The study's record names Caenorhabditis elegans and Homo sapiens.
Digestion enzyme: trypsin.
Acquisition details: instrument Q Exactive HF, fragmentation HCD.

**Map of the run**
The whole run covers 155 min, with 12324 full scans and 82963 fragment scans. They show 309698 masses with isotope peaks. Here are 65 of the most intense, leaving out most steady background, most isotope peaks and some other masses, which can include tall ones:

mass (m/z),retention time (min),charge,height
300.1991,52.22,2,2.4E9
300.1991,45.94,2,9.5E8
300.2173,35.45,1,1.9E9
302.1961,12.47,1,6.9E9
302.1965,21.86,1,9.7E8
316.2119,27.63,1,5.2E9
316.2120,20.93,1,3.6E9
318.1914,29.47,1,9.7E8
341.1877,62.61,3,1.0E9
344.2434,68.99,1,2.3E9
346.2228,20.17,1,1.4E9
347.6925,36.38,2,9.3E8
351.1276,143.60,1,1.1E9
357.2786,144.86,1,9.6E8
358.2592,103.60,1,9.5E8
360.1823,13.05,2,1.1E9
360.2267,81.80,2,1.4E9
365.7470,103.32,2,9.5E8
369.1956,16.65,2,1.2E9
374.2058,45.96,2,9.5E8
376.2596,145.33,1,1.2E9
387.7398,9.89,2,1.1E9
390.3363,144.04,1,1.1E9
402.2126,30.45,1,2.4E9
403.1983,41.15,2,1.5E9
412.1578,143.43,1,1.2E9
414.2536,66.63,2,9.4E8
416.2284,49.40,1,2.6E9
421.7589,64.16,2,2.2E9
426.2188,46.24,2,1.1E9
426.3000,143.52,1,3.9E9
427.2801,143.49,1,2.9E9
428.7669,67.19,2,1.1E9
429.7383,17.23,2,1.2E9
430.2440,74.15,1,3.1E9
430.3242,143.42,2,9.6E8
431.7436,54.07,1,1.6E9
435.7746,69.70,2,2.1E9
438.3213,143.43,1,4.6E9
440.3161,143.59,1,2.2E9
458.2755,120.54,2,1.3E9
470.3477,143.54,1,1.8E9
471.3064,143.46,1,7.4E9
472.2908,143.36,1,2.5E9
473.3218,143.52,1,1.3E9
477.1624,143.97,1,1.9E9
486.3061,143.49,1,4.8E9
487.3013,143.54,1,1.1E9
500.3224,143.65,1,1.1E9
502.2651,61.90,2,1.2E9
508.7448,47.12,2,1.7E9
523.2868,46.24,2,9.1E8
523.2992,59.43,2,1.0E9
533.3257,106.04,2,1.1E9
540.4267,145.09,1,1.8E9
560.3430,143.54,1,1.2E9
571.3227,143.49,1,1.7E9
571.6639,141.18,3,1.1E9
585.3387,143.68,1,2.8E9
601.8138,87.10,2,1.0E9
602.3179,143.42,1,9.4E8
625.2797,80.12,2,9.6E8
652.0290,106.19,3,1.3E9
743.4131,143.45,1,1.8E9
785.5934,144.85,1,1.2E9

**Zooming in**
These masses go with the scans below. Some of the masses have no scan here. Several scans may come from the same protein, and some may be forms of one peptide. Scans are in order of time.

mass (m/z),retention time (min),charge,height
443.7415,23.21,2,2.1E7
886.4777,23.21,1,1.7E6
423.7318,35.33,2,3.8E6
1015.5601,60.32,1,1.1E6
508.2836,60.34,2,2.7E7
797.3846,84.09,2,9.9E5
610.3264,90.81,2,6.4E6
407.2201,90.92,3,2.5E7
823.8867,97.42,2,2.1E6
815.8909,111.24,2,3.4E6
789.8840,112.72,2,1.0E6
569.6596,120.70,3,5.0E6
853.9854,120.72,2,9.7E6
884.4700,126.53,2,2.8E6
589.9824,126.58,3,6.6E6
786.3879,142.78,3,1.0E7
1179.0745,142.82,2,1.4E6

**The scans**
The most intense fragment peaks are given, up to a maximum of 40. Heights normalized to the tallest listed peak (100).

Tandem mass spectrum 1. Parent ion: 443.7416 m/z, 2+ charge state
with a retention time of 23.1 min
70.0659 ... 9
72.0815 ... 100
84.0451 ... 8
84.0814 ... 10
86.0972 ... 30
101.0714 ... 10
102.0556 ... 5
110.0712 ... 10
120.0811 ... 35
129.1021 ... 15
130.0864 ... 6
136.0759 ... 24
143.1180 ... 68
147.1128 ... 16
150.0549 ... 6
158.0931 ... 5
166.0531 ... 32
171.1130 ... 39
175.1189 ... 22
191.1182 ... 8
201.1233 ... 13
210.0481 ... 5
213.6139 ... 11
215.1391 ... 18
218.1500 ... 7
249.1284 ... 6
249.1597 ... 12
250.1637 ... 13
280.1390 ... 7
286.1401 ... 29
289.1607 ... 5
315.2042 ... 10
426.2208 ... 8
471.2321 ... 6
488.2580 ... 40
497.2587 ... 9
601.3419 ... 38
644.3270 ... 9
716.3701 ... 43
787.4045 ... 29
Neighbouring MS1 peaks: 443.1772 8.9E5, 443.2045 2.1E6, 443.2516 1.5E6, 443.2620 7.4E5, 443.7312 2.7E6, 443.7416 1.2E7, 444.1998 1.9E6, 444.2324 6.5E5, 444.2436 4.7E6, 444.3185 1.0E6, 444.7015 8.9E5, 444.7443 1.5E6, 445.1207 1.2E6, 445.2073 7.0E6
Call: VADLGQQR - confident
Source protein: Carboxypeptidase (ctsa-2, Q94269)
Peak identities: 175.1189 [y1], 488.2580 [y4], 601.3419 [y5], 716.3701 [y6], 787.4045 [y7], 171.1130 [b2], 286.1401 [b3], 158.0931 [y1-NH3], 471.2321 [y4-NH3], 143.1180 [a2], 72.0815 [imm(V)], 84.0451 [imm(Q-NH3)], 86.0972 [imm(L/I)], 101.0714 [imm(Q)]

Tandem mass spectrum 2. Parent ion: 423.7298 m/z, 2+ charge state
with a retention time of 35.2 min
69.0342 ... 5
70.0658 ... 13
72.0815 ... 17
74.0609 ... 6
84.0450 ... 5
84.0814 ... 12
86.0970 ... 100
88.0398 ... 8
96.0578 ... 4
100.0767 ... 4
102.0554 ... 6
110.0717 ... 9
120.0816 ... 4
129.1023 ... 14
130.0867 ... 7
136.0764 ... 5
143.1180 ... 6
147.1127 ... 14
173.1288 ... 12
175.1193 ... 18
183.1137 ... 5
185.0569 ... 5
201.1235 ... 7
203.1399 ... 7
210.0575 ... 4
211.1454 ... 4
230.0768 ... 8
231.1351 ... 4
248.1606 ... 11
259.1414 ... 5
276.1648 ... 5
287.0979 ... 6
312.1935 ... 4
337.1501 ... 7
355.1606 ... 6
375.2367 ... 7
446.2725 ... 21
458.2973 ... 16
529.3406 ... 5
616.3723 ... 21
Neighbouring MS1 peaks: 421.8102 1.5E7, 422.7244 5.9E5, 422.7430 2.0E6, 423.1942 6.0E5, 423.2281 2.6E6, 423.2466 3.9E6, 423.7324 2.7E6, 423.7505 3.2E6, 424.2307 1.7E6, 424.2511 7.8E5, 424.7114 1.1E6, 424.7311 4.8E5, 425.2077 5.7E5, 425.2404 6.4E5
Call: DNGLAVTR selected as M+1 - confident
Source protein: Carboxypeptidase (ctsa-2, Q94269)
Peak identities: 175.1193 [y1], 276.1648 [y2], 375.2367 [y3], 446.2725 [y4], 616.3723 [y6], 230.0768 [b2], 287.0979 [b3], 259.1414 [y2-NH3], 88.0398 [a1], 173.1288 [int(VT-CO)], 183.1137 [int(VT-H2O)], 201.1235 [int(VT)], 72.0815 [imm(V)], 74.0609 [imm(T)], 86.0970 [imm(L/I)]

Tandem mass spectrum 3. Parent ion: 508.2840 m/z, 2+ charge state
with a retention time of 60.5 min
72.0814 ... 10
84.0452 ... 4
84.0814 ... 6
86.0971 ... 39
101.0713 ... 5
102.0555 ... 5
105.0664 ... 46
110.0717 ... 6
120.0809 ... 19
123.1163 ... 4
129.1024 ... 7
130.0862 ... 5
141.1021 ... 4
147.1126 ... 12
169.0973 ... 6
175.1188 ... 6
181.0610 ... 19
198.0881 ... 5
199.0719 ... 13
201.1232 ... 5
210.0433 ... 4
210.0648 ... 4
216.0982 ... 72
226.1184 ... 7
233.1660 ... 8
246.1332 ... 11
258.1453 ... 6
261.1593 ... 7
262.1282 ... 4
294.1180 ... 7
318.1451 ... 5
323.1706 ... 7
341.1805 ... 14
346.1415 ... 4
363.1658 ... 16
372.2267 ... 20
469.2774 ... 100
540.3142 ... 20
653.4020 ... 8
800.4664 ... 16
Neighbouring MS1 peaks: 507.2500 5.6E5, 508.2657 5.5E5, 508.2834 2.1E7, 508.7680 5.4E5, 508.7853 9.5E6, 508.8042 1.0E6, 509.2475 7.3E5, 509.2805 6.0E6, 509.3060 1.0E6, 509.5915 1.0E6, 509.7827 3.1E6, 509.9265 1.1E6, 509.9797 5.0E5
Call: SQFLAPPQK - confident
Source protein: Carboxypeptidase (ctsa-2, Q94269)
Peak identities: 147.1126 [y1], 372.2267 [y3], 469.2774 [y4], 540.3142 [y5], 653.4020 [y6], 800.4664 [y7], 216.0982 [b2], 363.1658 [b3], 129.1024 [y1-H2O], 130.0862 [y1-NH3], 258.1453 [y2-NH3], 198.0881 [b2-H2O], 199.0719 [b2-NH3], 346.1415 [b3-NH3], 141.1021 [int(AP-CO)], 169.0973 [int(AP)], 226.1184 [int(PQ)], 233.1660 [int(FL-CO)], 261.1593 [int(FL)], 323.1706 [int(PPQ)], 84.0452 [imm(Q-NH3)], 84.0814 [imm(K-NH3)], 86.0971 [imm(L/I)], 101.0713 [imm(Q)], 120.0809 [imm(F)]

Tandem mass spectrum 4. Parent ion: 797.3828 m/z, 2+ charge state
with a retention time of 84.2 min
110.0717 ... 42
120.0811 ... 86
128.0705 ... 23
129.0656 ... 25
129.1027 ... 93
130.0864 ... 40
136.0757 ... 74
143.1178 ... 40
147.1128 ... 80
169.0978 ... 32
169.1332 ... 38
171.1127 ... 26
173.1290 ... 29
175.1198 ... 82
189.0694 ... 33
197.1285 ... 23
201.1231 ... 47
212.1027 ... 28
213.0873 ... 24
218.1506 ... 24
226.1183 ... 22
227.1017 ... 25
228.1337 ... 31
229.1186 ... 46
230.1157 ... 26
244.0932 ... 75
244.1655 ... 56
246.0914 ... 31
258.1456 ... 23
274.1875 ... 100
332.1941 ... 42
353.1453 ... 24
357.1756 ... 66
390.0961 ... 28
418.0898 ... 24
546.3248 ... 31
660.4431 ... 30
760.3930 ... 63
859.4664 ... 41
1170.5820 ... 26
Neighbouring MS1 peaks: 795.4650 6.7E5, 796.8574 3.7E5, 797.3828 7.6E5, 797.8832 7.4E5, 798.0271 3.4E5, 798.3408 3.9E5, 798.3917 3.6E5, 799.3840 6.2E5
Call: GMGIGNGM(ox)VSAVNDVR selected as M+1 - probable
Source protein: Carboxypeptidase (ctsa-2, Q94269)
Peak identities: 175.1198 [y1], 274.1875 [y2], 760.3930 [y7], 859.4664 [y8], 189.0694 [b2], 246.0914 [b3], 1170.5820 [y12-CH4SO], 228.1337 [int(GIG)], 258.1456 [int(VSA)]

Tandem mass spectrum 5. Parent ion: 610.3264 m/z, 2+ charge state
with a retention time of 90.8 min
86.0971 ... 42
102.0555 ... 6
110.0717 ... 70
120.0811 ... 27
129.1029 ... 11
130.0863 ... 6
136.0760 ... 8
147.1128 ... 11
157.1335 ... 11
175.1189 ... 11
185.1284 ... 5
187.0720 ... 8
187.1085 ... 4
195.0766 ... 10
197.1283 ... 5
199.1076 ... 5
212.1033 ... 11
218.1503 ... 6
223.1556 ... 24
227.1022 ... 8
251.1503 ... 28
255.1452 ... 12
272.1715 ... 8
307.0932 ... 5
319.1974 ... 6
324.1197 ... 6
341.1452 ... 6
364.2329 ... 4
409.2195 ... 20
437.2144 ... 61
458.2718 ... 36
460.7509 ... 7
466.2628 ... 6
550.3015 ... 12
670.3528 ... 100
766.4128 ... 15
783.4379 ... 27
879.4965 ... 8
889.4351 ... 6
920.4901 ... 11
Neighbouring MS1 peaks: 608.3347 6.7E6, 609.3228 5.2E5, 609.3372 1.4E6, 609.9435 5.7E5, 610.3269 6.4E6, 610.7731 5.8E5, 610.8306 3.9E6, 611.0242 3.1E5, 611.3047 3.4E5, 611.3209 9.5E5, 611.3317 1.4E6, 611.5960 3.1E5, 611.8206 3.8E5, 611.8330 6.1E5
Call: DALHIPDSVPR - confident
Source protein: Carboxypeptidase (ctsa-2, Q94269)
Peak identities: 175.1189 [y1], 272.1715 [y2], 458.2718 [y4], 670.3528 [y6], 783.4379 [y7], 920.4901 [y8], 460.7509 [y8(2+)], 187.0720 [b2], 437.2144 [b4], 550.3015 [b5], 255.1452 [y2-NH3], 766.4128 [y7-NH3], 409.2195 [a4], 157.1335 [int(AL-CO)], 185.1284 [int(AL)], 187.1085 [int(SV)], 197.1283 [int(VP)], 223.1556 [int(LH-CO)], 251.1503 [int(LH)], 364.2329 [int(LHI)], 86.0971 [imm(L/I)], 110.0717 [imm(H)]
Likely interfering peptide: NPEISNVFTAK (2+), giving 147.1128 [y1], 212.1033 [b2], 218.1503 [y2], 319.1974 [y3], 341.1452 [b3], 466.2628 [y4], 879.4965 [y8]

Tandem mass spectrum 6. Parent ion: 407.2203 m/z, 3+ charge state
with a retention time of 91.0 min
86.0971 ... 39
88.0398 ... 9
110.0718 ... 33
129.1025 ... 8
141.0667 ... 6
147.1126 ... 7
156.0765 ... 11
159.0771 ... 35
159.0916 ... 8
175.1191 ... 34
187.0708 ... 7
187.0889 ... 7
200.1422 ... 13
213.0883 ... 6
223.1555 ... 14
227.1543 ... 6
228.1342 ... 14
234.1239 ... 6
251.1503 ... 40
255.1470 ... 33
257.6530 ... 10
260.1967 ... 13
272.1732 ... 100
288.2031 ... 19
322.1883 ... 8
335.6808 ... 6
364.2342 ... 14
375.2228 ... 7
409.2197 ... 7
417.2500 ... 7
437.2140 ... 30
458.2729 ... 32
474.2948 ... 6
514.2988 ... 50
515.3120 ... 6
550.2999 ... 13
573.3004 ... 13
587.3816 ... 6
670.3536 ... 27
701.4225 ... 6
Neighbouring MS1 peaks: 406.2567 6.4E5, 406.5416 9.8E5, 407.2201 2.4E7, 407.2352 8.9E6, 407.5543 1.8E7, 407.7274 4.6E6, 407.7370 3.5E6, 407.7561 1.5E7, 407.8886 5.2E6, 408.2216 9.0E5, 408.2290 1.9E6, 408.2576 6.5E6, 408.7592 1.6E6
The same neutral mass as scan 5, at another charge and at about the same time. The peaks in common include that scan's b2, b4, b5, y1, y2, y4 and y6.
Call: DALHIPDSVPR - confident
Source protein: Carboxypeptidase (ctsa-2, Q94269)
Peak identities: 175.1191 [y1], 272.1732 [y2], 458.2729 [y4], 573.3004 [y5], 670.3536 [y6], 335.6808 [y6(2+)], 187.0708 [b2], 437.2140 [b4], 550.2999 [b5], 255.1470 [y2-NH3], 88.0398 [a1], 159.0771 [a2], 409.2197 [a4], 213.0883 [int(PD)], 223.1555 [int(LH-CO)], 251.1503 [int(LH)], 322.1883 [int(ALH)], 364.2342 [int(LHI)], 86.0971 [imm(L/I)], 110.0718 [imm(H)]

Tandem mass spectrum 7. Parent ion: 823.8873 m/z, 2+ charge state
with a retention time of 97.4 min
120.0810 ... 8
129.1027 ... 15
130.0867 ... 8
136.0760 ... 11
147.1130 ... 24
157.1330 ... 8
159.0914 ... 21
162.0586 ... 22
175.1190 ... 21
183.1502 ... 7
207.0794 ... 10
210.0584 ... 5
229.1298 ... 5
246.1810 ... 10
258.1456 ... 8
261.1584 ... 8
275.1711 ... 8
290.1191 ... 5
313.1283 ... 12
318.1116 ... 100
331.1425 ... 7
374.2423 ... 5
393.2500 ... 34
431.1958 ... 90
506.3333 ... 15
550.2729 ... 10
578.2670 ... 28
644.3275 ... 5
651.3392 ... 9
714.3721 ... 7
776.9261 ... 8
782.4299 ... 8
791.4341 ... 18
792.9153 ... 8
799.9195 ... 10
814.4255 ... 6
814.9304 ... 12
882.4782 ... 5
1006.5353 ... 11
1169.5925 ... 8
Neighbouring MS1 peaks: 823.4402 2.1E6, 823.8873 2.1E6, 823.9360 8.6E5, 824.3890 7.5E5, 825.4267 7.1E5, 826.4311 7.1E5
Call: GSWM(ox)YGGQIGGYVQK - confident
Source protein: Carboxypeptidase (ctsa-2, Q94269)
Peak identities: 147.1130 [y1], 275.1711 [y2], 374.2423 [y3], 651.3392 [y6], 1006.5353 [y10], 1169.5925 [y11], 331.1425 [b3], 129.1027 [y1-H2O], 130.0867 [y1-NH3], 258.1456 [y2-NH3], 313.1283 [b3-H2O], 136.0760 [imm(Y)], 159.0914 [imm(W)]

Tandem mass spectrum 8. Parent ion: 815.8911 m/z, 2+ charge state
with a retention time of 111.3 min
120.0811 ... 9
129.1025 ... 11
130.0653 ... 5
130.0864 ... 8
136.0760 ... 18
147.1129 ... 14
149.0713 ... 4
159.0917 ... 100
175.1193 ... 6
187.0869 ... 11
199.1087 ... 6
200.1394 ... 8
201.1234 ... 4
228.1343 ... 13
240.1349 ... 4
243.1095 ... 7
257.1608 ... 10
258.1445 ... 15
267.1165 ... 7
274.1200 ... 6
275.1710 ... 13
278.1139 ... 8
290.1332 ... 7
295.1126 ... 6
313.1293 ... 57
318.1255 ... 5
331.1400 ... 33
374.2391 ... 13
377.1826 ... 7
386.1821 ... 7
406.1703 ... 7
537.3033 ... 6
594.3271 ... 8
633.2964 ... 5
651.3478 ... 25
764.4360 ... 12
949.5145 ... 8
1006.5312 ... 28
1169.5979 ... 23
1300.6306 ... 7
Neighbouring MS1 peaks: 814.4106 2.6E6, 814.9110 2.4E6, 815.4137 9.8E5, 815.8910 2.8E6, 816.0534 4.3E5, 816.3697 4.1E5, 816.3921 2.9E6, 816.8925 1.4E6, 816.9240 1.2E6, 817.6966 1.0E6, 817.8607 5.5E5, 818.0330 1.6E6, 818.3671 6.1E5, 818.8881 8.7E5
Compared with scan 7, the neutral mass is about 15.99 Da lighter. Recurring here: that scan's b3, y1, y2, y3, y6, y10 and y11.
Call: GSWMYGGQIGGYVQK - confident
Source protein: Carboxypeptidase (ctsa-2, Q94269)
Peak identities: 147.1129 [y1], 275.1710 [y2], 374.2391 [y3], 537.3033 [y4], 594.3271 [y5], 651.3478 [y6], 764.4360 [y7], 949.5145 [y9], 1006.5312 [y10], 1169.5979 [y11], 1300.6306 [y12], 331.1400 [b3], 129.1025 [y1-H2O], 130.0864 [y1-NH3], 257.1608 [y2-H2O], 258.1445 [y2-NH3], 313.1293 [b3-H2O], 200.1394 [int(VQ-CO)], 228.1343 [int(VQ)], 243.1095 [int(GGQ)], 267.1165 [int(MY-CO)], 274.1200 [int(SW)], 278.1139 [int(YGG)], 290.1332 [int(WM-CO)], 295.1126 [int(MY)], 318.1255 [int(WM)], 377.1826 [int(GGYV)], 406.1703 [int(YGGQ)], 136.0760 [imm(Y)], 159.0917 [imm(W)]

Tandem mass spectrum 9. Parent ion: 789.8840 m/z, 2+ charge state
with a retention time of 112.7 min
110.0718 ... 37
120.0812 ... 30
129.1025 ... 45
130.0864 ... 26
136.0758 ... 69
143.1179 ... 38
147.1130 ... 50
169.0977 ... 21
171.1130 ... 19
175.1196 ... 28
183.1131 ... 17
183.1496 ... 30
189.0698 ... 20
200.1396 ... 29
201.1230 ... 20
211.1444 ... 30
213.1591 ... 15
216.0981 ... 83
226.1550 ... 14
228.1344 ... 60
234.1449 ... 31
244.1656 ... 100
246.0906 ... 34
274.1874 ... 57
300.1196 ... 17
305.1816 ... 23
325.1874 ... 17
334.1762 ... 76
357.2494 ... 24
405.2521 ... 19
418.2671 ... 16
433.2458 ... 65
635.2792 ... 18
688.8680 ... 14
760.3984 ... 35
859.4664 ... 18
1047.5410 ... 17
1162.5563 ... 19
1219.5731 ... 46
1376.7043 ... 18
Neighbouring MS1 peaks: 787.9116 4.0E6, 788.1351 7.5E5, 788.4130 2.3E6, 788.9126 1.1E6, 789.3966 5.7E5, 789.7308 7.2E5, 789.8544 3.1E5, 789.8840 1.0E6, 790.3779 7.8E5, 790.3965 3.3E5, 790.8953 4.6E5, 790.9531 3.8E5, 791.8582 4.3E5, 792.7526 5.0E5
Call: GMGIGN(deam)GMVSAVNDVR selected as M+1 - probable
Source protein: Carboxypeptidase (ctsa-2, Q94269)
Peak identities: 175.1196 [y1], 274.1874 [y2], 760.3984 [y7], 859.4664 [y8], 1162.5563 [y11], 1219.5731 [y12], 189.0698 [b2], 246.0906 [b3], 228.1344 [int(GIG)]

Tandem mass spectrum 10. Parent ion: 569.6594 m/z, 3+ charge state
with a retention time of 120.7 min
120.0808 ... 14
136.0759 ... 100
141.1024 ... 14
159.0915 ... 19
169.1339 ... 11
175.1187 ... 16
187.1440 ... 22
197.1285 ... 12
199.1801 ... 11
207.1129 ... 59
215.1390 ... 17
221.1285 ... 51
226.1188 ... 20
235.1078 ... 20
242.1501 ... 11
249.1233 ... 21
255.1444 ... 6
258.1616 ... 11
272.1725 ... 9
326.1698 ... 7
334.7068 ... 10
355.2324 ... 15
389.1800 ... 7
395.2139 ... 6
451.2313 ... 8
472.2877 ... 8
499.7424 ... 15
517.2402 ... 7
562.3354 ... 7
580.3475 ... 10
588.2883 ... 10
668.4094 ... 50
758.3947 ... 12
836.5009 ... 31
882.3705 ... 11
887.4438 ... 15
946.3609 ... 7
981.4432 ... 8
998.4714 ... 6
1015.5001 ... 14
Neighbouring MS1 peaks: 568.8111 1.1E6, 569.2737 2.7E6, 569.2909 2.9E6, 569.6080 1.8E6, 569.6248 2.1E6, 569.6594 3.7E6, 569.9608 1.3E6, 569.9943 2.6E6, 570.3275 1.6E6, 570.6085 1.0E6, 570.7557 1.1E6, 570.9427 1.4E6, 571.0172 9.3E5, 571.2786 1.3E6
Call: QLLPQYQPAPVTVPR - confident
Source protein: Carboxypeptidase (ctsa-2, Q94269)
Peak identities: 175.1187 [y1], 272.1725 [y2], 472.2877 [y4], 668.4094 [y6], 334.7068 [y6(2+)], 836.5009 [y8], 242.1501 [b2], 355.2324 [b3], 580.3475 [b5], 255.1444 [y2-NH3], 562.3354 [b5-H2O], 389.1800 [int(PQY)], 517.2402 [int(PQYQ)], 136.0759 [imm(Y)]
Likely interfering peptide: AYELTLQEGLHFER (3+), giving 235.1078 [b2], 451.2313 [y3], 588.2883 [y4], 758.3947 [y6], 887.4438 [y7], 1015.5001 [y8]

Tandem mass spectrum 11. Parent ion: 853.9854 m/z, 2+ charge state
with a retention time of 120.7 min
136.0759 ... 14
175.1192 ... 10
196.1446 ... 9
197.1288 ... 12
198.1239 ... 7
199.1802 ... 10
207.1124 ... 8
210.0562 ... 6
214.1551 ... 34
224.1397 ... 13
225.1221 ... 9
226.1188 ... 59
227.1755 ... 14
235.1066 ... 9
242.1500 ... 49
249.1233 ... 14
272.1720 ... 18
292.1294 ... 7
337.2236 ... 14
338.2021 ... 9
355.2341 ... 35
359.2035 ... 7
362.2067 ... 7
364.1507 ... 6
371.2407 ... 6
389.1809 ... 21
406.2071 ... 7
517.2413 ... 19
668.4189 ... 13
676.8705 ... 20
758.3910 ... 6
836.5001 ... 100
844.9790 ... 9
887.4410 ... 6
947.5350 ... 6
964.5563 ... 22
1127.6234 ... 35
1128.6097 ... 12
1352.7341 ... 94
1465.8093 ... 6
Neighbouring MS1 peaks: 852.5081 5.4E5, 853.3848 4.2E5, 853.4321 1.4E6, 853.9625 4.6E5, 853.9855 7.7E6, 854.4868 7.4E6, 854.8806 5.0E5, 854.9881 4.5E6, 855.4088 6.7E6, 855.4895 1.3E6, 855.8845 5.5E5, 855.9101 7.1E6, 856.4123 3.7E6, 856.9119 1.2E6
The same neutral mass as scan 10, in a different charge state and at about the same time. The peaks in common include that scan's b2, b3, y1, y2 and y8.
Call: QLLPQYQPAPVTVPR - confident
Source protein: Carboxypeptidase (ctsa-2, Q94269)
Peak identities: 175.1192 [y1], 272.1720 [y2], 371.2407 [y3], 836.5001 [y8], 964.5563 [y9], 1127.6234 [y10], 1352.7341 [y12], 676.8705 [y12(2+)], 1465.8093 [y13], 242.1500 [b2], 355.2341 [b3], 947.5350 [y9-NH3], 224.1397 [b2-H2O], 225.1221 [b2-NH3], 337.2236 [b3-H2O], 214.1551 [a2], 844.9790 [precursor-H2O(2+)], 197.1288 [int(PV)], 198.1239 [int(PQ-CO)], 199.1802 [int(LL-CO)], 226.1188 [int(PQ)], 227.1755 [int(LL)], 292.1294 [int(QY)], 389.1809 [int(PQY)], 517.2413 [int(PQYQ)], 136.0759 [imm(Y)]

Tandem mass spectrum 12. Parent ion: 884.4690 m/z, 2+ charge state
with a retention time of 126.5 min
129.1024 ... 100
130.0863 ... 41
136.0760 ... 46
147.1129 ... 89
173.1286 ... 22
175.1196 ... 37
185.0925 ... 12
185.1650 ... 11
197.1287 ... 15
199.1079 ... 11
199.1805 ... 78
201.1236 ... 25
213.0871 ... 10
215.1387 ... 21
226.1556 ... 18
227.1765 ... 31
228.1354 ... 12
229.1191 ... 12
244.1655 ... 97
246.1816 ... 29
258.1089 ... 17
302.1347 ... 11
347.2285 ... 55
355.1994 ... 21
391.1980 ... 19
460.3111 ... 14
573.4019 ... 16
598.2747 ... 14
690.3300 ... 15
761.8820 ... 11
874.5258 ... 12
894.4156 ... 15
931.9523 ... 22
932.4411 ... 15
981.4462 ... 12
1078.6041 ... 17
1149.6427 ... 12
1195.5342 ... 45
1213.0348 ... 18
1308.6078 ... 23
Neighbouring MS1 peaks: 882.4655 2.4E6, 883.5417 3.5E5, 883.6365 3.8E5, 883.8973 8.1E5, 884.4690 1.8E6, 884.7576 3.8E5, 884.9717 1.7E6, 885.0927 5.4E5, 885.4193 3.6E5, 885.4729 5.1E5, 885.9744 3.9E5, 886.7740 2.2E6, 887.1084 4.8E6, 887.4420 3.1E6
Call: KFDNNAGFSVDLITVK - confident
Source protein: Carboxypeptidase (ctsa-2, Q94269)
Peak identities: 147.1129 [y1], 246.1816 [y2], 347.2285 [y3], 460.3111 [y4], 573.4019 [y5], 874.5258 [y8], 1078.6041 [y10], 1149.6427 [y11], 391.1980 [b3], 690.3300 [b6], 894.4156 [b8], 981.4462 [b9], 1195.5342 [b11], 598.2747 [b11(2+)], 1308.6078 [b12], 761.8820 [b14(2+)], 129.1024 [y1-H2O], 130.0863 [y1-NH3], 302.1347 [int(SVD)]

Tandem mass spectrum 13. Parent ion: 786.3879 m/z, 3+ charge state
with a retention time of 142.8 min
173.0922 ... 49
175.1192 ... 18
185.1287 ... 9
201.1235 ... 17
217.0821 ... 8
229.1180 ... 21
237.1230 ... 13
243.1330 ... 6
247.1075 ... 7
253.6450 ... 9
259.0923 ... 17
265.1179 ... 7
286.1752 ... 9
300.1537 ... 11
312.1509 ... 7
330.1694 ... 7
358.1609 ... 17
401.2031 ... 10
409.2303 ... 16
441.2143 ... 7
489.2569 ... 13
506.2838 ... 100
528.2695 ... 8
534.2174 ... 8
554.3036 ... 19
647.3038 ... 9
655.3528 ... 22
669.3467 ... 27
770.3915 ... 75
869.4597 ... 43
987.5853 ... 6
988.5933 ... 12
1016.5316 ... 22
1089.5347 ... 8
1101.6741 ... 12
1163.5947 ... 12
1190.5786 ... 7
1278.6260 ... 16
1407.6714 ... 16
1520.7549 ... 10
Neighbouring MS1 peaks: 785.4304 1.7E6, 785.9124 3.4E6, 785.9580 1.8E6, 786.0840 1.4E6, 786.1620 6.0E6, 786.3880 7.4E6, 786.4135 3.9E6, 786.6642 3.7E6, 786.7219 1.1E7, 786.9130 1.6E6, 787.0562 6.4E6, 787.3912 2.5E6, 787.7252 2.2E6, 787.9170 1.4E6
Call: TALDTYTALEDFFVTYPPHR - confident
Source protein: Carboxypeptidase (ctsa-2, Q94269)
Peak identities: 175.1192 [y1], 409.2303 [y3], 506.2838 [y4], 253.6450 [y4(2+)], 669.3467 [y5], 770.3915 [y6], 869.4597 [y7], 1016.5316 [y8], 1163.5947 [y9], 1278.6260 [y10], 1407.6714 [y11], 1520.7549 [y12], 173.0922 [b2], 286.1752 [b3], 401.2031 [b4], 489.2569 [y4-NH3], 647.3038 [b6-H2O], 185.1287 [int(AL)], 201.1235 [int(VT)], 217.0821 [int(DT)], 229.1180 [int(LD)], 237.1230 [int(TY-CO)], 243.1330 [int(LE)], 247.1075 [int(TY-H2O)], 265.1179 [int(TY)], 300.1537 [int(ALD)], 358.1609 [int(LED)]

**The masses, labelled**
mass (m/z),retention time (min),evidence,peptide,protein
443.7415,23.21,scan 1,VADLGQQR,ctsa-2
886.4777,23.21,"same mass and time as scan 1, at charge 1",VADLGQQR,ctsa-2
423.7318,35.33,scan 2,DNGLAVTR selected as M+1,ctsa-2
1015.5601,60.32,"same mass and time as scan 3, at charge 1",SQFLAPPQK,ctsa-2
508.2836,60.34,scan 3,SQFLAPPQK,ctsa-2
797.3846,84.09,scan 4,GMGIGNGM(ox)VSAVNDVR selected as M+1,ctsa-2
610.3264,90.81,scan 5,DALHIPDSVPR,ctsa-2
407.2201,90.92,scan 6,DALHIPDSVPR,ctsa-2
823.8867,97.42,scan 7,GSWM(ox)YGGQIGGYVQK,ctsa-2
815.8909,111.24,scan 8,GSWMYGGQIGGYVQK,ctsa-2
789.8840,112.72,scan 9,GMGIGN(deam)GMVSAVNDVR selected as M+1,ctsa-2
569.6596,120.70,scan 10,QLLPQYQPAPVTVPR,ctsa-2
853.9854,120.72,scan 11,QLLPQYQPAPVTVPR,ctsa-2
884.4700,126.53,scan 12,KFDNNAGFSVDLITVK,ctsa-2
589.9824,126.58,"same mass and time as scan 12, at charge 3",KFDNNAGFSVDLITVK,ctsa-2
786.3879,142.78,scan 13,TALDTYTALEDFFVTYPPHR,ctsa-2
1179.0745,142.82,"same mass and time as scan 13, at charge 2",TALDTYTALEDFFVTYPPHR,ctsa-2

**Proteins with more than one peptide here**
- Scans 1, 2, 3, 4, 5, 6, 7, 8, 9, 10, 11, 12 and 13: 9 peptides of Carboxypeptidase (ctsa-2, Q94269). These scans cover residues 559-567, 830-837, 1008-1023, 1560-1567, 1648-1662, 1785-1804, 1842-1857, 2014-2024 and 2092-2106 of its 2314 residues.